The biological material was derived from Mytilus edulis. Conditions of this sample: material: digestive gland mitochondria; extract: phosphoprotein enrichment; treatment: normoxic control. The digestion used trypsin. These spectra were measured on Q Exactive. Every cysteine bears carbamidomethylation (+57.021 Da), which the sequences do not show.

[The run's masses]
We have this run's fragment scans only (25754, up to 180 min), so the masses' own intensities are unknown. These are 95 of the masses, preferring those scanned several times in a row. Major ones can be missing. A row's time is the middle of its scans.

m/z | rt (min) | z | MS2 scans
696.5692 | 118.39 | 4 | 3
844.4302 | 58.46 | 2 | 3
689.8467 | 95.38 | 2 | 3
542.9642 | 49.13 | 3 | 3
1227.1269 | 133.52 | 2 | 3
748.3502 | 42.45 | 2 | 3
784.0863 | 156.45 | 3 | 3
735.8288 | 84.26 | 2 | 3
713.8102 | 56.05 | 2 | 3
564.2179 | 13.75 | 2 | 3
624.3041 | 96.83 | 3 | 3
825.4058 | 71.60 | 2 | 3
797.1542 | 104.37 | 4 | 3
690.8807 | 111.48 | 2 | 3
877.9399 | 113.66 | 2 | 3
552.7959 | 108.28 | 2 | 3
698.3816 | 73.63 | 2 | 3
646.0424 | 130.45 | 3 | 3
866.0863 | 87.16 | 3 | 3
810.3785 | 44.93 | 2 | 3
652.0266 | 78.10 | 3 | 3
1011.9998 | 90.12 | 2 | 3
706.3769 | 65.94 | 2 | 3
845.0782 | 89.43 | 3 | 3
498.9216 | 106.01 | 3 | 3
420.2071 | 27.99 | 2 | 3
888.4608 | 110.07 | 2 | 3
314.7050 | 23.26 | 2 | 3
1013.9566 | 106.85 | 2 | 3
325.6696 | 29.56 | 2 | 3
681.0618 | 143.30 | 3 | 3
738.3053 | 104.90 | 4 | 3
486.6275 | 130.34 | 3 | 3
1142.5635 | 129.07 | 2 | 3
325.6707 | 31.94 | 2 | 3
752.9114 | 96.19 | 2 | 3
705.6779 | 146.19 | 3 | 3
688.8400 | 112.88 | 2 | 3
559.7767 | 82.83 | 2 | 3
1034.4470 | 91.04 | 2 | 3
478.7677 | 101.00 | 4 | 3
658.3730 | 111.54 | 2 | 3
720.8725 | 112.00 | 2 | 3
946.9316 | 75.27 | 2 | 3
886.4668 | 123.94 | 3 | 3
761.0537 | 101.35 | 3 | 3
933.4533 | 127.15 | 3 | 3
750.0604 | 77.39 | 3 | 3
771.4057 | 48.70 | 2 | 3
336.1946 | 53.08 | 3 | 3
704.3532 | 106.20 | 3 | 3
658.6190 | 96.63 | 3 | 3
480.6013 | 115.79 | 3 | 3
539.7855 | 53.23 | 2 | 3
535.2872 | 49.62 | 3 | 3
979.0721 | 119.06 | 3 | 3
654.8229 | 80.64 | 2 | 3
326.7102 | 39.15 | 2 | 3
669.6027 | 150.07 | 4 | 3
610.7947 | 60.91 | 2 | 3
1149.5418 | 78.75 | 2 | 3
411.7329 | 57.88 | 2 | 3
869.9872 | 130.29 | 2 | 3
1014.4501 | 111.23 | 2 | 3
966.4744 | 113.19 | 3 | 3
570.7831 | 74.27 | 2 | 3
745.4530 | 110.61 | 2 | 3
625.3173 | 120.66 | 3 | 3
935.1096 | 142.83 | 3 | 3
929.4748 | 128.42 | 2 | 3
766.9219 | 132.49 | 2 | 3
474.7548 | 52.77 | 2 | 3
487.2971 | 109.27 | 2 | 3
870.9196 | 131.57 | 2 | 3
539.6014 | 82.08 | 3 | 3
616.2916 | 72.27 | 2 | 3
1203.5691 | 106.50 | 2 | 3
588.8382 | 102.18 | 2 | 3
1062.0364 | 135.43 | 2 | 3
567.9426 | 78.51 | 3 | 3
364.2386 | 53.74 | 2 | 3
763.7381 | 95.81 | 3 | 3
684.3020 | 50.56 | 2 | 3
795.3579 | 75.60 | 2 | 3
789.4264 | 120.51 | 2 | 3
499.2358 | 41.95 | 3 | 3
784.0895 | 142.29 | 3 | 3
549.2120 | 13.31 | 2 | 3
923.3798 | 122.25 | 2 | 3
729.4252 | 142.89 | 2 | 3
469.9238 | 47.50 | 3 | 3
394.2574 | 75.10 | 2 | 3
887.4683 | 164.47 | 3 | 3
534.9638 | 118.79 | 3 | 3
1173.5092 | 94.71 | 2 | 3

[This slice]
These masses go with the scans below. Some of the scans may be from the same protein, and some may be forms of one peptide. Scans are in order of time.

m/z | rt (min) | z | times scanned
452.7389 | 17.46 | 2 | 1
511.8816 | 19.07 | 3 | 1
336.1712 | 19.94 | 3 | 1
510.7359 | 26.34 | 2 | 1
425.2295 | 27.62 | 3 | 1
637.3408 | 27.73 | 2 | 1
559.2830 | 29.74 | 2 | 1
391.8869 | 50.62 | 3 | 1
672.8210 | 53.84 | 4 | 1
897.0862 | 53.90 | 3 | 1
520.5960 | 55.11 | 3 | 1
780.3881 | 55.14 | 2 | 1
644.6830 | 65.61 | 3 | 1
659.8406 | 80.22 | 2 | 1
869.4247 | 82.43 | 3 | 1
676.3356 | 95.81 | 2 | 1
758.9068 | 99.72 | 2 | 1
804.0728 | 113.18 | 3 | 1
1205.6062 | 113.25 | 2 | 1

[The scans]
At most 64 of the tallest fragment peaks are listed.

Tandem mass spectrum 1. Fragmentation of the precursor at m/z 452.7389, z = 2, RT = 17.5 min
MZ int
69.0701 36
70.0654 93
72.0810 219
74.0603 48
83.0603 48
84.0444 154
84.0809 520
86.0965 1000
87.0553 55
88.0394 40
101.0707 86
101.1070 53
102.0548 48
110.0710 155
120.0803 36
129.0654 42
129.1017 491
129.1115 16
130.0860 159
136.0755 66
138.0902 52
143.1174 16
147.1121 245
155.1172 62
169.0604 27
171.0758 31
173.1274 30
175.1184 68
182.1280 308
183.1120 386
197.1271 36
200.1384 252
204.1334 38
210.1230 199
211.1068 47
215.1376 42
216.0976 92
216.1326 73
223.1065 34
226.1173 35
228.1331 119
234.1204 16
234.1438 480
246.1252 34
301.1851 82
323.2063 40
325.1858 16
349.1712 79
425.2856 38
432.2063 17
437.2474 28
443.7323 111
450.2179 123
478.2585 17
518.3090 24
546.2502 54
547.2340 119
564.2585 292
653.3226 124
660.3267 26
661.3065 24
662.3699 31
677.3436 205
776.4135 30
Annotation:
  147.1121 y(1) +K
  234.1438 y(2) +S
  349.1712 y(3) +D
  450.2179 y(4) +T
  564.2585 y(5) +N
  677.3436 y(6) +I
  776.4135 y(7) +V
  228.1331 b(2) +QV
  129.1017 y(1)-H2O
  130.0860 y(1)-NH3
  216.1326 y(2)-H2O
  432.2063 y(4)-H2O
  546.2502 y(5)-H2O
  547.2340 y(5)-NH3
  210.1230 b(2)-H2O
  211.1068 b(2)-NH3
  323.2063 b(3)-H2O
  437.2474 b(4)-H2O
  653.3226 b(6)-H2O
  101.0707 a(1)
  200.1384 a(2)
  443.7323 precursor-H2O 2+
  216.0976 internal NT
  72.0810 immonium V
  74.0603 immonium T
  84.0444 immonium Q-NH3
  84.0809 immonium K-NH3
  86.0965 immonium L/I
  87.0553 immonium N
  88.0394 immonium D
  101.1070 immonium K
Top candidate: QVINTDSK
How sure: secure

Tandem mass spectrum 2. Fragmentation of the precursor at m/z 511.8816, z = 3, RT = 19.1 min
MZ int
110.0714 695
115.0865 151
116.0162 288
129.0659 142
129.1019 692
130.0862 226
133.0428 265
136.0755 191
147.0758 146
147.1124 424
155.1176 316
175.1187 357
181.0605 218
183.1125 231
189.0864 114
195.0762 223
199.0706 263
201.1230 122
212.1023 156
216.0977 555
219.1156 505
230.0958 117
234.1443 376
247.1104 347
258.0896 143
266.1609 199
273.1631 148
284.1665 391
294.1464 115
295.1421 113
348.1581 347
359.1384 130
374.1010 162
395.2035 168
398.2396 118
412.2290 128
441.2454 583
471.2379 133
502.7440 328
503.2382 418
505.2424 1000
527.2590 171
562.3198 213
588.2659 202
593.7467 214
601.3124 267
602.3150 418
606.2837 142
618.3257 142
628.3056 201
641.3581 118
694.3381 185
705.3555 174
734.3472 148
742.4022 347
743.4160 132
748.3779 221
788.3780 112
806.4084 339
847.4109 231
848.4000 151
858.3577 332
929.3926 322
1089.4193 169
Annotation:
  147.1124 y(1) +K
  412.2290 y(3) +QH
  527.2590 y(4) +D
  628.3056 y(5) +T
  858.3577 y(7) +DD
  929.3926 y(8) +A
  1089.4193 y(9) +C
  593.7467 y(10) 2+ +P
  247.1104 b(2) +M[Oxidation]V
  348.1581 b(3) +T
  129.1019 y(1)-H2O
  130.0862 y(1)-NH3
  266.1609 y(2)-H2O
  395.2035 y(3)-NH3
  183.1125 b(2)-CH4SO
  219.1156 a(2)
  359.1384 internal TPC
  110.0714 immonium H
  133.0428 immonium C(cam)
Top candidate: M[Oxidation]VTPCADDTDQHK
How sure: secure

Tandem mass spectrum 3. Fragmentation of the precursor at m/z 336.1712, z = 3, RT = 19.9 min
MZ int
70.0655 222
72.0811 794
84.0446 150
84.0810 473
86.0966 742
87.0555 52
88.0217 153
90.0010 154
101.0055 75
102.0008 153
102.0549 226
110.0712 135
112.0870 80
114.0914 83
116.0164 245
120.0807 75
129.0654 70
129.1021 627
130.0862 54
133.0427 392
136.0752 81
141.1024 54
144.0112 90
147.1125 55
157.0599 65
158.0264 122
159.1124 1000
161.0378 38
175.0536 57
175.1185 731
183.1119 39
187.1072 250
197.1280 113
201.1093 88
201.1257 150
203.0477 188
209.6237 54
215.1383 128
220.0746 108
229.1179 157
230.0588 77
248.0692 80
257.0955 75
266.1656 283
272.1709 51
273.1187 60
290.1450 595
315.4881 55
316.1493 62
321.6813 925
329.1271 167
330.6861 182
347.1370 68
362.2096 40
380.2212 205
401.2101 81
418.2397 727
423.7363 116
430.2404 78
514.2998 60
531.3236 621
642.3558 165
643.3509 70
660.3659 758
Annotation:
  175.1185 y(1) +R
  290.1450 y(2) +D
  418.2397 y(3) +K
  209.6237 y(3) 2+
  531.3236 y(4) +L
  266.1656 y(4) 2+
  660.3659 y(5) +E
  330.6861 y(5) 2+
  380.2212 y(6) 2+ +V
  423.7363 y(7) 2+ +S
  248.0692 b(2) +CS
  347.1370 b(3) +V
  273.1187 y(2)-NH3
  401.2101 y(3)-NH3
  201.1093 y(3)-NH3 2+
  514.2998 y(4)-NH3
  642.3558 y(5)-H2O
  321.6813 y(5)-H2O 2+
  230.0588 b(2)-H2O
  329.1271 b(3)-H2O
  133.0427 a(1)
  220.0746 a(2)
  159.1124 internal SV-CO
  187.1072 internal SV
  229.1179 internal VE
  316.1493 internal SVE
  72.0811 immonium V
  84.0446 immonium E-H2O
  84.0810 immonium K-NH3
  86.0966 immonium L/I
  102.0549 immonium E
  112.0870 immonium R-NH3
Top candidate: CSVELKDR
How sure: secure

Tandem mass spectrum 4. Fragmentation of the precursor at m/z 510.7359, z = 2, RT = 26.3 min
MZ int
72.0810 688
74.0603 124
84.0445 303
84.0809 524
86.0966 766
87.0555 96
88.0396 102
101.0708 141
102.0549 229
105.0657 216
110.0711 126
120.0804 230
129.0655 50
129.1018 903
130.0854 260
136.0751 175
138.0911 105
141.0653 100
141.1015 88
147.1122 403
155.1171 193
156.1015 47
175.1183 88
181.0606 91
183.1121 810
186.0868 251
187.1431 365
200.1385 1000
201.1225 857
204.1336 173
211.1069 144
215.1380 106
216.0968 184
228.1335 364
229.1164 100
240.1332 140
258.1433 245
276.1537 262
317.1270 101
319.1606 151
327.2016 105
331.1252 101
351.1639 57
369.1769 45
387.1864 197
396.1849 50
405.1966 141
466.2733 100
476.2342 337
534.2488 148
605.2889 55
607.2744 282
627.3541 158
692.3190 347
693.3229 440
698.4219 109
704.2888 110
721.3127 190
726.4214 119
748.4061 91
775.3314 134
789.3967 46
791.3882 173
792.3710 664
Annotation:
  147.1122 y(1) +K
  276.1537 y(2) +E
  405.1966 y(3) +E
  476.2342 y(4) +A
  607.2744 y(5) +M
  721.3127 y(6) +N
  229.1164 b(2) +EV
  129.1018 y(1)-H2O
  130.0854 y(1)-NH3
  258.1433 y(2)-H2O
  387.1864 y(3)-H2O
  704.2888 y(6)-NH3
  775.3314 y(7)-NH3
  211.1069 b(2)-H2O
  396.1849 b(4)-H2O
  102.0549 a(1)
  201.1225 a(2)
  317.1270 internal ANM
  72.0810 immonium V
  84.0445 immonium E-H2O
  84.0809 immonium K-NH3
  87.0555 immonium N
Top candidate: EVANMAEEK
How sure: secure

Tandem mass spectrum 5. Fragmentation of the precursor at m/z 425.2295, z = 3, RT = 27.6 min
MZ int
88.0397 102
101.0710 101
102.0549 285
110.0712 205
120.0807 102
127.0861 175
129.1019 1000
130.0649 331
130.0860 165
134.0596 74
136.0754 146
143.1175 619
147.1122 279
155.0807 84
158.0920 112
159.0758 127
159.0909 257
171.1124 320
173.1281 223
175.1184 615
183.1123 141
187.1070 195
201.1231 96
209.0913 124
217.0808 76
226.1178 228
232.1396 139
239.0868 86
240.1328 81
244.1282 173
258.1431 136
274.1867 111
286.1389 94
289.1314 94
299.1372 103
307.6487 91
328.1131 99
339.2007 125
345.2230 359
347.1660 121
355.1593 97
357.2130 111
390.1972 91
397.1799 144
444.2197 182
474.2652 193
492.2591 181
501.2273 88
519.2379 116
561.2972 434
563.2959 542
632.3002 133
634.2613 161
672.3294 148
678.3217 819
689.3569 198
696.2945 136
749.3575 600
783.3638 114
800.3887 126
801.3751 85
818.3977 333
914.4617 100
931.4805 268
Annotation:
  175.1184 y(1) +R
  274.1867 y(2) +V
  345.2230 y(3) +A
  474.2652 y(4) +E
  561.2972 y(5) +S
  689.3569 y(6) +Q
  818.3977 y(7) +E
  931.4805 y(8) +L
  158.0920 y(1)-NH3
  672.3294 y(6)-NH3
  800.3887 y(7)-H2O
  801.3751 y(7)-NH3
  914.4617 y(8)-NH3
  187.1070 a(2)
  357.2130 internal DKL
  88.0397 immonium D
  101.0710 immonium Q
  102.0549 immonium E
Top candidate: VDKLEQSEAVR
How sure: secure

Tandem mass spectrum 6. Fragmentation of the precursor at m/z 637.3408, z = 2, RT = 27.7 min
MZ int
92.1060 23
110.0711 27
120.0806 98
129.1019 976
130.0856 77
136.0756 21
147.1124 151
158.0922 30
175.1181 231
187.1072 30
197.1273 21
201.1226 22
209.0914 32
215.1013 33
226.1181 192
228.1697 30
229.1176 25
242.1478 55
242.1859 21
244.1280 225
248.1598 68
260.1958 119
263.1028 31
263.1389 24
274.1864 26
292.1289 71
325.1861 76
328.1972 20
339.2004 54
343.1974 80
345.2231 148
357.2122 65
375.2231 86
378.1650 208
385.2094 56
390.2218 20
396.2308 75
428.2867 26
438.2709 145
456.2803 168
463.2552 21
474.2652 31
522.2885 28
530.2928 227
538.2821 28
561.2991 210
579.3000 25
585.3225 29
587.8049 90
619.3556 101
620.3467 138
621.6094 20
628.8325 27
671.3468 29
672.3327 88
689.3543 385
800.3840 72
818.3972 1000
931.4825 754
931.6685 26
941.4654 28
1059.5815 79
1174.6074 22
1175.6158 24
Same neutral mass as scan 5, at another charge and at about the same time. Recurring here: scan 5's y(1), y(2), y(3), y(4), y(5), y(6), y(7) and y(8).
Annotation:
  175.1181 y(1) +R
  274.1864 y(2) +V
  345.2231 y(3) +A
  474.2652 y(4) +E
  561.2991 y(5) +S
  689.3543 y(6) +Q
  818.3972 y(7) +E
  931.4825 y(8) +L
  1059.5815 y(9) +K
  530.2928 y(9) 2+
  1174.6074 y(10) +D
  587.8049 y(10) 2+
  215.1013 b(2) +VD
  343.1974 b(3) +K
  456.2803 b(4) +L
  585.3225 b(5) +E
  158.0922 y(1)-NH3
  328.1972 y(3)-NH3
  671.3468 y(6)-H2O
  672.3327 y(6)-NH3
  800.3840 y(7)-H2O
  325.1861 b(3)-H2O
  438.2709 b(4)-H2O
  187.1072 a(2)
  428.2867 a(4)
  628.8325 precursor-NH3 2+
  242.1859 internal KL
  244.1280 internal DK
  357.2122 internal DKL
  1175.6158 y(10) M+1
Top candidate: VDKLEQSEAVR
How sure: secure

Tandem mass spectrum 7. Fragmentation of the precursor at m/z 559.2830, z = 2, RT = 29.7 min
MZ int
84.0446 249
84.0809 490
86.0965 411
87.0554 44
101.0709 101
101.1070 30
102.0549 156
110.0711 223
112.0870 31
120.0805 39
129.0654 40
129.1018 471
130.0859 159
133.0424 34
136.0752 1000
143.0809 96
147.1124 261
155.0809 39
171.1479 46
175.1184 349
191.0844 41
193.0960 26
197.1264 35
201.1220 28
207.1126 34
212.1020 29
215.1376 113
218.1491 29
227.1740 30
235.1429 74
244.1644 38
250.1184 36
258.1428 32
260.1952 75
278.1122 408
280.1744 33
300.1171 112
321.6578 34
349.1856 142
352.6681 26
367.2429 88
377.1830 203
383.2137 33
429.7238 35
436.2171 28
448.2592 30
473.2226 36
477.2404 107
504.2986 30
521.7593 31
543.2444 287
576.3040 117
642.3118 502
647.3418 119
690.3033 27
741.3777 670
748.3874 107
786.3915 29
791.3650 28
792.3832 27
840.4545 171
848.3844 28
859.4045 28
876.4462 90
Annotation:
  175.1184 y(1) +R
  383.2137 y(3) +AH
  543.2444 y(4) +C
  642.3118 y(5) +V
  321.6578 y(5) 2+
  741.3777 y(6) +V
  840.4545 y(7) +V
  278.1122 b(3) +GGY
  377.1830 b(4) +V
  87.0554 a(2)
  250.1184 a(3)
  349.1856 a(4)
  110.0711 immonium H
  112.0870 immonium R-NH3
  133.0424 immonium C(cam)
  136.0752 immonium Y
Top candidate: GGYVVVCAHR
How sure: secure

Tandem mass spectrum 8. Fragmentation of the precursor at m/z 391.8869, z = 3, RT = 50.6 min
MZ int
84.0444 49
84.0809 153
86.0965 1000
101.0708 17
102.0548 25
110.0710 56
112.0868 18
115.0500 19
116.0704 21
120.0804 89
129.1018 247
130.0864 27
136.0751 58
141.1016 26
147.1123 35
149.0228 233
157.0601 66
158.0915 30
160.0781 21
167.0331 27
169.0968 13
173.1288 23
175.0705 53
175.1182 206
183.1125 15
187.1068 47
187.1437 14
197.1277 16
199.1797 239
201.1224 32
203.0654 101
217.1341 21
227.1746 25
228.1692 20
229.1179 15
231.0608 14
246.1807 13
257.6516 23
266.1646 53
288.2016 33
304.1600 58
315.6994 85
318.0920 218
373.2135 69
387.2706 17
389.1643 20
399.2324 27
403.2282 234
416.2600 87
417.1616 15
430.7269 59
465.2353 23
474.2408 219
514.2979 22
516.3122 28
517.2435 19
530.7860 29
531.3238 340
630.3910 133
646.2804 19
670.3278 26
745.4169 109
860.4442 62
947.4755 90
Annotation:
  175.1182 y(1) +R
  304.1600 y(2) +E
  403.2282 y(3) +V
  531.3238 y(4) +K
  266.1646 y(4) 2+
  630.3910 y(5) +V
  315.6994 y(5) 2+
  745.4169 y(6) +D
  373.2135 y(6) 2+
  860.4442 y(7) +D
  430.7269 y(7) 2+
  947.4755 y(8) +S
  474.2408 y(8) 2+
  530.7860 y(9) 2+ +I
  227.1746 b(2) +LI
  158.0915 y(1)-NH3
  514.2979 y(4)-NH3
  257.6516 y(4)-NH3 2+
  465.2353 y(8)-H2O 2+
  199.1797 a(2)
  173.1288 internal IS-CO
  175.0705 internal SD-CO
  183.1125 internal IS-H2O
  201.1224 internal IS
  203.0654 internal SD
  228.1692 internal VK
  229.1179 internal VE
  231.0608 internal DD
  318.0920 internal SDD
  417.1616 internal SDDV
  84.0444 immonium E-H2O
  84.0809 immonium K-NH3
  86.0965 immonium L/I
  102.0548 immonium E
  112.0868 immonium R-NH3
Top candidate: LISDDVKVER
How sure: secure

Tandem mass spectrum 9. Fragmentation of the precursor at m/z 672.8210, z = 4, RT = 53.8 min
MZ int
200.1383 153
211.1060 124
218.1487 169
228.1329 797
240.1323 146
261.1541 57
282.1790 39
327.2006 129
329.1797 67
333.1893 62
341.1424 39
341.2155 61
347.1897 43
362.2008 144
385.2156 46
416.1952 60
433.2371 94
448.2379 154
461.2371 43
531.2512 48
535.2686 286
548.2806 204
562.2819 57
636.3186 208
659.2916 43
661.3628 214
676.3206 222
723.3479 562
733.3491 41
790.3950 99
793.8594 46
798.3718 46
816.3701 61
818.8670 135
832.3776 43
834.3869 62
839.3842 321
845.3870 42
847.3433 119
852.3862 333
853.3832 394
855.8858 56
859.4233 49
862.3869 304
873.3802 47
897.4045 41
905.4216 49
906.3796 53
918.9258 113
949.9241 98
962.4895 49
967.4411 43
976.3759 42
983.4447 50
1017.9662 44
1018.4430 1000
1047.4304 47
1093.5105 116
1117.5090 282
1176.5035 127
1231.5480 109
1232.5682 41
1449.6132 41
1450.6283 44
Annotation:
  218.1487 y(2) +AK
  347.1897 y(3) +E
  448.2379 y(4) +T
  535.2686 y(5) +S
  636.3186 y(6) +T
  723.3479 y(7) +S
  852.3862 y(8) +E
  798.3718 y(14) 2+
  855.8858 y(15) 2+ +D
  949.9241 y(17) 2+ +ST
  385.2156 b(3) +KQQ
  548.2806 b(4) +Y
  661.3628 b(5) +L
  790.3950 b(6) +E
  1093.5105 b(9) +STD
  818.8670 b(13) 2+
  862.3869 b(14) 2+ +S
  918.9258 b(15) 2+ +I
  983.4447 b(16) 2+ +E
  200.1383 y(2)-H2O
  329.1797 y(3)-H2O
  834.3869 y(8)-H2O
  897.4045 y(16)-H2O 2+
  240.1323 b(2)-NH3
  531.2512 b(4)-NH3
  859.4233 b(7)-H2O
  853.3832 b(14)-H2O 2+
  1017.9662 b(17)-H2O 2+
  1018.4430 b(17)-NH3 2+
Top candidate: KQQYLESTDEREESIESTSTEAK
How sure: secure

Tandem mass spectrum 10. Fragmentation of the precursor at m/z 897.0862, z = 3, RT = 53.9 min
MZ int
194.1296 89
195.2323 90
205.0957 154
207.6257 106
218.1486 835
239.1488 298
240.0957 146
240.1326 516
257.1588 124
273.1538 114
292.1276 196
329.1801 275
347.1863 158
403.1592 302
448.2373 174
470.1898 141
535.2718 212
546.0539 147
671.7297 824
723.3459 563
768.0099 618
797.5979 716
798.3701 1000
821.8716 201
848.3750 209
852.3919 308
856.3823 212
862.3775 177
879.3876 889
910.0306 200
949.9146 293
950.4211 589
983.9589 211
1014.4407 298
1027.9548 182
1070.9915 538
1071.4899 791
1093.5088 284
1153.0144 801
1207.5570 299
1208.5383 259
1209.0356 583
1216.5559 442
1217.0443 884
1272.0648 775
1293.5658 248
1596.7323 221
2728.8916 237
Annotation:
  218.1486 y(2) +AK
  347.1863 y(3) +E
  448.2373 y(4) +T
  535.2718 y(5) +S
  723.3459 y(7) +ST
  852.3919 y(8) +E
  798.3701 y(14) 2+
  949.9146 y(17) 2+ +STD
  1014.4407 y(18) 2+ +E
  1070.9915 y(19) 2+ +L
  1216.5559 y(21) 2+ +QY
  257.1588 b(2) +KQ
  1093.5088 b(9)
  862.3775 b(14) 2+
  329.1801 y(3)-H2O
  1293.5658 y(12)-NH3
  1207.5570 y(21)-H2O 2+
  1272.0648 y(22)-NH3 2+
  239.1488 b(2)-H2O
  240.1326 b(2)-NH3
  292.1276 internal QY
  950.4211 y(17) 2+ M+1
  1071.4899 y(19) 2+ M+1
Top candidate: KQQYLESTDEREESIESTSTEAK selected as M+1
How sure: favoured
Also possible: KQQ[Deamidated]YLESTDEREESIESTSTEAK (outside chance)

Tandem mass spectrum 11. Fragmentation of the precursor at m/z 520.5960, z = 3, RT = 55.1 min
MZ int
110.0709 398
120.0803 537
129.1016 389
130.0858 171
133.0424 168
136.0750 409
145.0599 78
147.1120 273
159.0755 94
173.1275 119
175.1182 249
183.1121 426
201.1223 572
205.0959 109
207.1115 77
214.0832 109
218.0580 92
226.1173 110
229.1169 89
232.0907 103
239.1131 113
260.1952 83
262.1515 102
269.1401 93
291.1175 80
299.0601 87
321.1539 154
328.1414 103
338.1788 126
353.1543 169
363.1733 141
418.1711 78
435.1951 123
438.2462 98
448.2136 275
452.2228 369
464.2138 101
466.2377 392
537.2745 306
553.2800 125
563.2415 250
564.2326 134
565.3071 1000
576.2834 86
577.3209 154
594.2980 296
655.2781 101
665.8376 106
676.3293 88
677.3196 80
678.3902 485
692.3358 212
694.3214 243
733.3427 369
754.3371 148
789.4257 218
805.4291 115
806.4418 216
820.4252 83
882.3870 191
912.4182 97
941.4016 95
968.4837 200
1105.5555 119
Annotation:
  175.1182 y(1) +R
  338.1788 y(2) +Y
  452.2228 y(3) +N
  565.3071 y(4) +I
  678.3902 y(5) +I
  806.4418 y(6) +Q
  239.1131 b(2) +HT
  353.1543 b(3) +N
  466.2377 b(4) +L
  537.2745 b(5) +A
  269.1401 b(5) 2+
  594.2980 b(6) +G
  882.3870 b(8) +CQ
  321.1539 y(2)-NH3
  435.1951 y(3)-NH3
  789.4257 y(6)-NH3
  576.2834 b(6)-H2O
  438.2462 a(4)
  218.0580 internal GC
  110.0709 immonium H
  133.0424 immonium C(cam)
  136.0750 immonium Y
Top candidate: HTNLAGCQIINYR
How sure: secure

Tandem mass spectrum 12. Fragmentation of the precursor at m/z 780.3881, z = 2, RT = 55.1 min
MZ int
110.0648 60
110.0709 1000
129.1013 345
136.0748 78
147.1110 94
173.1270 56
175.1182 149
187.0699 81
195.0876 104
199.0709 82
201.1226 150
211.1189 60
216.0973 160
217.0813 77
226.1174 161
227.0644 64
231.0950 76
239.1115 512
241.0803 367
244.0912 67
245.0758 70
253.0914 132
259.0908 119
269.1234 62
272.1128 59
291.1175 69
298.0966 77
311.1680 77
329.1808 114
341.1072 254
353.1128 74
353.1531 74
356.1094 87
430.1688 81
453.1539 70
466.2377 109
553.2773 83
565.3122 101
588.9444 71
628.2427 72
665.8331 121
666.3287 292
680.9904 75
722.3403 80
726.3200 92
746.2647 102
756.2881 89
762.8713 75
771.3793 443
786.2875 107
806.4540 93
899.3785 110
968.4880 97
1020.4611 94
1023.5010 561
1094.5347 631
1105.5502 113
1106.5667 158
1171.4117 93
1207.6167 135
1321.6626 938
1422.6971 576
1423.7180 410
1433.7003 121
The same neutral mass as scan 11, in a different charge state and at about the same time. Shared peaks include that scan's b(2), b(3), b(4), y(1), y(4) and y(6).
Annotation:
  175.1182 y(1) +R
  565.3122 y(4) +INY
  806.4540 y(6) +QI
  1023.5010 y(8) +GC
  1094.5347 y(9) +A
  1207.6167 y(10) +L
  1321.6626 y(11) +N
  1422.6971 y(12) +T
  239.1115 b(2) +HT
  353.1531 b(3) +N
  466.2377 b(4) +L
  211.1189 a(2)
  771.3793 precursor-H2O 2+
  216.0973 internal TN
  311.1680 internal TNL-H2O
  329.1808 internal TNL
  110.0709 immonium H
  136.0748 immonium Y
Top candidate: HTNLAGCQIINYR
How sure: secure

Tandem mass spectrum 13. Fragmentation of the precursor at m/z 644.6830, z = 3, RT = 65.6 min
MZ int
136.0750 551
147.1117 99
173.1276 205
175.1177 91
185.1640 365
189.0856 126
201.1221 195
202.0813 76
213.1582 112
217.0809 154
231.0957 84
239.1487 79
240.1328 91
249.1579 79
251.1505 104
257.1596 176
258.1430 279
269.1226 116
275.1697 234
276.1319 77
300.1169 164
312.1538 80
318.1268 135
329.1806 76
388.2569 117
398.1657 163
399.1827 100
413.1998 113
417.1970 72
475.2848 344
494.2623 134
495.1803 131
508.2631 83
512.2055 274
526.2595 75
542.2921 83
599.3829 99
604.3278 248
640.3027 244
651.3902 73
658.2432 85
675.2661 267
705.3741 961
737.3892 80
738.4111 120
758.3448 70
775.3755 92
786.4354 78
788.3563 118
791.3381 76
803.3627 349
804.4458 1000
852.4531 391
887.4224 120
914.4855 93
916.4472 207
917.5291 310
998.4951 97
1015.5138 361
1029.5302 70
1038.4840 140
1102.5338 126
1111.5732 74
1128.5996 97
Annotation:
  147.1117 y(1) +K
  275.1697 y(2) +Q
  388.2569 y(3) +I
  475.2848 y(4) +S
  604.3278 y(5) +E
  705.3741 y(6) +T
  804.4458 y(7) +V
  917.5291 y(8) +L
  213.1582 b(2) +LV
  738.4111 b(7)
  852.4531 b(8) +N
  1015.5138 b(9) +Y
  508.2631 b(9) 2+
  1128.5996 b(10) +L
  257.1596 y(2)-H2O
  258.1430 y(2)-NH3
  786.4354 y(7)-H2O
  998.4951 b(9)-NH3
  1111.5732 b(10)-NH3
  185.1640 a(2)
  173.1276 internal VT-CO
  189.0856 internal ES-CO
  201.1221 internal VT
  217.0809 internal ES
  231.0957 internal TE
  269.1226 internal PGN
  300.1169 internal TES-H2O
  318.1268 internal TES
  329.1806 internal SIQ
  398.1657 internal PGNE
  417.1970 internal VTES
  512.2055 internal PGNEN
  675.2661 internal PGNENY
  136.0750 immonium Y
Top candidate: LVKPGNENYLVTESIQK
How sure: secure

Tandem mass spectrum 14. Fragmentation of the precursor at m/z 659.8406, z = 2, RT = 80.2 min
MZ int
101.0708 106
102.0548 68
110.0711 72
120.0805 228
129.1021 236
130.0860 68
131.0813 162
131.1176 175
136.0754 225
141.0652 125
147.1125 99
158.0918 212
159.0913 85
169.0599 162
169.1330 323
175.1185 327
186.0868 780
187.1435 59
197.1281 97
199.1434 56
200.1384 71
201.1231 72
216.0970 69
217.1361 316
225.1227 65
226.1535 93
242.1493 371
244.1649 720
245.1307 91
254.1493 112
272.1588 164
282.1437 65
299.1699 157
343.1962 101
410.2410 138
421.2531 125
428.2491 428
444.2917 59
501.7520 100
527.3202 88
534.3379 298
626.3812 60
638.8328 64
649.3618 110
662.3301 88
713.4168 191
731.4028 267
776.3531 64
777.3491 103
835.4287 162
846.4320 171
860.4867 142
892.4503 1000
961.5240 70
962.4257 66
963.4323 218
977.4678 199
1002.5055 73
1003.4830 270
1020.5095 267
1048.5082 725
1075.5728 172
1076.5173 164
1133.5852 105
Annotation:
  175.1185 y(1) +R
  421.2531 y(3) +FV
  534.3379 y(4) +L
  649.3618 y(5) +D
  835.4287 y(7) +GE
  892.4503 y(8) +G
  1020.5095 y(9) +Q
  1133.5852 y(10) +L
  186.0868 b(2) +AN
  299.1699 b(3) +L
  1002.5055 y(9)-H2O
  1003.4830 y(9)-NH3
  501.7520 y(9)-H2O 2+
  169.0599 b(2)-NH3
  282.1437 b(3)-NH3
  158.0918 a(2)
  101.0708 immonium Q
  102.0548 immonium E
  120.0805 immonium F
Top candidate: ANLQGGEDLFVR
How sure: secure
Probable second peptide in the scan: IMNTFSVVPSPK (2+), giving y(1) 147.1125, y(2) 244.1649, b(2) 245.1307, y(4) 428.2491, y(5) 527.3202, y(6) 626.3812, y(7) 713.4168, y(8) 860.4867, y(10) 1075.5728

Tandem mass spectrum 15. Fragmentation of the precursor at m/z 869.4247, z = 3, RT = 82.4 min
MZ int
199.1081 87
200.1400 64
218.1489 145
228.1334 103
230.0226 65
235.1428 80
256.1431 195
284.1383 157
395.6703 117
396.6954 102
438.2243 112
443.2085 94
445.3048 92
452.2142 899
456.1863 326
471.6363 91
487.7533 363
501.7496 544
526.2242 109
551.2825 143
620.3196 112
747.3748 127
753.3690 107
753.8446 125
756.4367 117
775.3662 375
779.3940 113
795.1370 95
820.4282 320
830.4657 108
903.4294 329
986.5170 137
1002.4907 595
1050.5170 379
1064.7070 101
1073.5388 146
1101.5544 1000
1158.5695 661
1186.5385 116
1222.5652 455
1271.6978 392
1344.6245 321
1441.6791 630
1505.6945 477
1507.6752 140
Annotation:
  620.3196 y(5)
  820.4282 y(7) +SL
  1050.5170 y(9) +TE
  1222.5652 y(11) +GD
  1505.6945 y(13) +PW
  775.3662 b(7)
  903.4294 b(8) +Q
  452.2142 b(8) 2+
  1002.4907 b(9) +V
  501.7496 b(9) 2+
  1101.5544 b(10) +V
  551.2825 b(10) 2+
  756.4367 y(7)-CH4SO
  986.5170 y(9)-CH4SO
  1158.5695 y(11)-CH4SO
  443.2085 b(8)-H2O 2+
  200.1400 internal QV-CO
  228.1334 internal QV
  256.1431 internal PW-CO
  284.1383 internal PW
  456.1863 internal PWGD
Top candidate: IGLCHGHQVVPWGDTESLAM[Oxidation]VQR
How sure: probable

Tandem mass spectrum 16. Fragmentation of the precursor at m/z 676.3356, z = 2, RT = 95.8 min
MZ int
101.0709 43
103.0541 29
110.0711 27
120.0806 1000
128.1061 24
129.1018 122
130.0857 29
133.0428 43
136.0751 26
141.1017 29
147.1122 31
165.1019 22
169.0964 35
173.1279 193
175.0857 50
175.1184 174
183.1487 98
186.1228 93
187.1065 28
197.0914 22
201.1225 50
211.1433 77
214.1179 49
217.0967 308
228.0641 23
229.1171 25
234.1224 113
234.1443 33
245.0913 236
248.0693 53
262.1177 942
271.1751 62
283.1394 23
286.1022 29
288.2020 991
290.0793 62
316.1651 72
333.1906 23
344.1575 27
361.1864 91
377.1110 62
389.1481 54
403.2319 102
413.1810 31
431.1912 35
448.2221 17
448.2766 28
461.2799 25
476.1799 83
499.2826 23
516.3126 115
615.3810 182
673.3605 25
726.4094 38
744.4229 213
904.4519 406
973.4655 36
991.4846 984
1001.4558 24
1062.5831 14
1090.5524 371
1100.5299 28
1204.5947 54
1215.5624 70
Annotation:
  175.1184 y(1) +R
  288.2020 y(2) +L
  403.2319 y(3) +D
  516.3126 y(4) +I
  615.3810 y(5) +V
  744.4229 y(6) +E
  904.4519 y(7) +C
  991.4846 y(8) +S
  1090.5524 y(9) +V
  1204.5947 y(10) +N
  262.1177 b(2) +FN
  361.1864 b(3) +V
  448.2221 b(4) +S
  271.1751 y(2)-NH3
  499.2826 y(4)-NH3
  726.4094 y(6)-H2O
  973.4655 y(8)-H2O
  245.0913 b(2)-NH3
  344.1575 b(3)-NH3
  431.1912 b(4)-NH3
  234.1224 a(2)
  333.1906 a(3)
  169.0964 internal VS-H2O
  186.1228 internal NV-CO
  187.1065 internal VS
  201.1225 internal EV-CO
  214.1179 internal NV
  229.1171 internal EV
  248.0693 internal SC
  290.0793 internal CE
  377.1110 internal SCE
  389.1481 internal CEV
  476.1799 internal VSCE
  120.0806 immonium F
  133.0428 immonium C(cam)
Top candidate: FNVSCEVIDLR
How sure: secure

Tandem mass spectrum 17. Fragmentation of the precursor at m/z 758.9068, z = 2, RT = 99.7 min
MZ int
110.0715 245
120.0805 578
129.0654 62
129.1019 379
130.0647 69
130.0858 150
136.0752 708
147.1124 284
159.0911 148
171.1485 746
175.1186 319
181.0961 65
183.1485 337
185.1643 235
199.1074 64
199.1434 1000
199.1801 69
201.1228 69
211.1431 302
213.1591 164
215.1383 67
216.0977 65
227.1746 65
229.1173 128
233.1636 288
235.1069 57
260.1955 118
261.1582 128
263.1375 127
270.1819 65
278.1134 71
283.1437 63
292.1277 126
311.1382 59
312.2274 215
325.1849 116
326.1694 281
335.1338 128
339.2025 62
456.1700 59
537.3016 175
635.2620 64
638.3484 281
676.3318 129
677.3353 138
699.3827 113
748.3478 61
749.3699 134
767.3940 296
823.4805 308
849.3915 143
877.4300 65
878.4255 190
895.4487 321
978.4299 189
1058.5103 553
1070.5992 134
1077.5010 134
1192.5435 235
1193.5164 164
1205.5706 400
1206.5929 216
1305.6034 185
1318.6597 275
Annotation:
  147.1124 y(1) +K
  260.1955 y(2) +L
  537.3016 y(5) +GGY
  638.3484 y(6) +T
  767.3940 y(7) +E
  895.4487 y(8) +Q
  1058.5103 y(9) +Y
  1205.5706 y(10) +F
  1318.6597 y(11) +L
  199.1434 b(2) +VV
  312.2274 b(3) +L
  129.1019 y(1)-H2O
  130.0858 y(1)-NH3
  877.4300 y(8)-H2O
  878.4255 y(8)-NH3
  171.1485 a(2)
  185.1643 internal VL-CO
  213.1591 internal VL
  216.0977 internal TGG
  233.1636 internal LF-CO
  261.1582 internal LF
  278.1134 internal GGY
  283.1437 internal FY-CO
  292.1277 internal YQ
  311.1382 internal FY
  120.0805 immonium F
  136.0752 immonium Y
Top candidate: VVLFYQETGGYLK
How sure: secure

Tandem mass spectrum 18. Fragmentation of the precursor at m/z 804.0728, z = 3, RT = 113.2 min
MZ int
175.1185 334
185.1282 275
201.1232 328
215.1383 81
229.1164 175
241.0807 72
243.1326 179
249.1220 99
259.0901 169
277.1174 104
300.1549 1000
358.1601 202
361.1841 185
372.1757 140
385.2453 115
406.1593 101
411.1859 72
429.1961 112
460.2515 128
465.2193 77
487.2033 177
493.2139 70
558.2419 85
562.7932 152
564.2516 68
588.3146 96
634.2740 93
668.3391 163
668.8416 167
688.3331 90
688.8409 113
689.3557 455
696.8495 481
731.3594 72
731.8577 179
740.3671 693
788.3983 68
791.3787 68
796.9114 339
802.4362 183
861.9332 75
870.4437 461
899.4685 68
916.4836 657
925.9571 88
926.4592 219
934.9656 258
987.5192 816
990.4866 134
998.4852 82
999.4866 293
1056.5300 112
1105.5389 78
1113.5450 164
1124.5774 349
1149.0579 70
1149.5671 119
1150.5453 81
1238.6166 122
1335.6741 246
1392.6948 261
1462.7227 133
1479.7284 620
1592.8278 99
Annotation:
  175.1185 y(1) +R
  361.1841 y(3) +AD
  460.2515 y(4) +V
  588.3146 y(5) +Q
  689.3557 y(6) +T
  802.4362 y(7) +I
  916.4836 y(8) +N
  987.5192 y(9) +A
  1124.5774 y(10) +H
  562.7932 y(10) 2+
  1238.6166 y(11) +N
  1335.6741 y(12) +P
  668.3391 y(12) 2+
  1392.6948 y(13) +G
  696.8495 y(13) 2+
  1479.7284 y(14) +S
  740.3671 y(14) 2+
  796.9114 y(15) 2+ +I
  870.4437 y(16) 2+ +F
  934.9656 y(17) 2+ +E
  999.4866 y(18) 2+ +E
  1113.5450 y(20) 2+ +DL
  1149.0579 y(21) 2+ +A
  185.1282 b(2) +LA
  300.1549 b(3) +D
  688.3331 y(13)-NH3 2+
  731.3594 y(14)-H2O 2+
  731.8577 y(14)-NH3 2+
  788.3983 y(15)-NH3 2+
  861.9332 y(16)-NH3 2+
  925.9571 y(17)-H2O 2+
  926.4592 y(17)-NH3 2+
  990.4866 y(18)-H2O 2+
  201.1232 internal IS
  215.1383 internal IT
  229.1164 internal DL
  241.0807 internal EE-H2O
  243.1326 internal LE
  249.1220 internal EF-CO
  259.0901 internal EE
  277.1174 internal EF
  358.1601 internal DLE
  372.1757 internal LEE
  406.1593 internal EEF
  429.1961 internal ADLE
  487.2033 internal DLEE
  668.8416 y(12) 2+ M+1
  688.8409 y(13)-NH3 2+ M+1
  1149.5671 y(21) 2+ M+1
Top candidate: LADLEEFISGPNHANITQVADR
How sure: secure

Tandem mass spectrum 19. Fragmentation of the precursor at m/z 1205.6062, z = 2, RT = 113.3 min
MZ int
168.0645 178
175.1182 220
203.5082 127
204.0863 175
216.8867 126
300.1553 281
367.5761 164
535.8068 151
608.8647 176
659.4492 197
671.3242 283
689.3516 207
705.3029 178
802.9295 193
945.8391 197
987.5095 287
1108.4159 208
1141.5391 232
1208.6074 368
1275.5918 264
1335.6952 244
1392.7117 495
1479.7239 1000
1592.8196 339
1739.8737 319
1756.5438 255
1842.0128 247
Same neutral mass as scan 18, at another charge and at about the same time. Recurring here: that scan's b(3), y(1), y(6), y(9), y(12), y(13) and y(14).
Annotation:
  175.1182 y(1) +R
  689.3516 y(6)
  987.5095 y(9) +ANI
  1335.6952 y(12) +PNH
  1392.7117 y(13) +G
  1479.7239 y(14) +S
  1592.8196 y(15) +I
  1739.8737 y(16) +F
  300.1553 b(3) +LAD
  671.3242 b(6) +LEE
Top candidate: LADLEEFISGPNHANITQVADR
How sure: probable

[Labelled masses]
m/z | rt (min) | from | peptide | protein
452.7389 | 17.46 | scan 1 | QVINTDSK | PEX11C (A0A8S3QC93)
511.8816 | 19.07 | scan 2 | M[Oxidation]VTPCADDTDQHK | Integrin alpha-2 domain-containing protein (A0A8S3T9D7)
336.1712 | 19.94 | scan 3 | CSVELKDR | 3-methyl-2-oxobutanoate dehydrogenase (2-methylpropanoyl-transferring) (A0A8S3SDW7)
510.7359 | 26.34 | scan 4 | EVANMAEEK | 3-methyl-2-oxobutanoate dehydrogenase (2-methylpropanoyl-transferring) (A0A8S3SDW7)
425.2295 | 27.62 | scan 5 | VDKLEQSEAVR | Clathrin heavy chain (A0A8S3Q3R5)
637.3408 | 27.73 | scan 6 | VDKLEQSEAVR | Clathrin heavy chain (A0A8S3Q3R5)
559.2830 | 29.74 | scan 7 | GGYVVVCAHR | Integrin alpha-2 domain-containing protein (A0A8S3T9D7)
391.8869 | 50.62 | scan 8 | LISDDVKVER | Vacuolar protein sorting-associated protein 29 (A0A8S3TBR9)
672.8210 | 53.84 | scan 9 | KQQYLESTDEREESIESTSTEAK | PEX11C (A0A8S3QC93)
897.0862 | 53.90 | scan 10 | KQQYLESTDEREESIESTSTEAK selected as M+1 (modification uncertain) | PEX11C (A0A8S3QC93)
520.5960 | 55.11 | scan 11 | HTNLAGCQIINYR | Clathrin heavy chain (A0A8S3Q3R5)
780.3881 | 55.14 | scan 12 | HTNLAGCQIINYR | Clathrin heavy chain (A0A8S3Q3R5)
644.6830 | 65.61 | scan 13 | LVKPGNENYLVTESIQK | Proliferation-associated protein 2G4,Proliferation-associated protein A,Curved DNA-binding protein,ERBB-3 BINDING PROTEIN 1 (A0A8S3QZ18)
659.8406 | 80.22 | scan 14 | ANLQGGEDLFVR | Clathrin heavy chain (A0A8S3Q3R5)
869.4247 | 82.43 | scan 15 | IGLCHGHQVVPWGDTESLAM[Oxidation]VQR | Vacuolar protein sorting-associated protein 29 (A0A8S3TBR9)
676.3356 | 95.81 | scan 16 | FNVSCEVIDLR | 3-methyl-2-oxobutanoate dehydrogenase (2-methylpropanoyl-transferring) (A0A8S3SDW7)
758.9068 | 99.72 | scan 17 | VVLFYQETGGYLK | Integrin alpha-2 domain-containing protein (A0A8S3T9D7)
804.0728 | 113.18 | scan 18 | LADLEEFISGPNHANITQVADR | Clathrin heavy chain (A0A8S3Q3R5)
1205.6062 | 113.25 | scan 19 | LADLEEFISGPNHANITQVADR | Clathrin heavy chain (A0A8S3Q3R5)

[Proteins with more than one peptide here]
- Scans 1, 9 and 10: 2 peptides of PEX11C (MEDL_8084, A0A8S3QC93). These scans cover residues 106-113 and 150-172 of its 234 residues.
- Scans 2, 7 and 17: 3 peptides of Integrin alpha-2 domain-containing protein (MEDL_40391, A0A8S3T9D7). These scans cover residues 127-136, 159-171 and 274-286 of its 1104 residues.
- Scans 3, 4 and 16: 3 peptides of 3-methyl-2-oxobutanoate dehydrogenase (2-methylpropanoyl-transferring) (MEDL_32571, A0A8S3SDW7). These scans cover residues 83-90 and 241-260 of its 348 residues.
- Scans 5, 6, 11, 12, 14, 18 and 19: 4 peptides of Clathrin heavy chain (MEDL_5852, A0A8S3Q3R5). These scans cover residues 145-157, 361-372, 1214-1235 and 1641-1651 of its 1706 residues.
- Scans 8 and 15: 2 peptides of Vacuolar protein sorting-associated protein 29 (MEDL_41034, A0A8S3TBR9). These scans cover residues 82-104 and 167-176 of its 185 residues.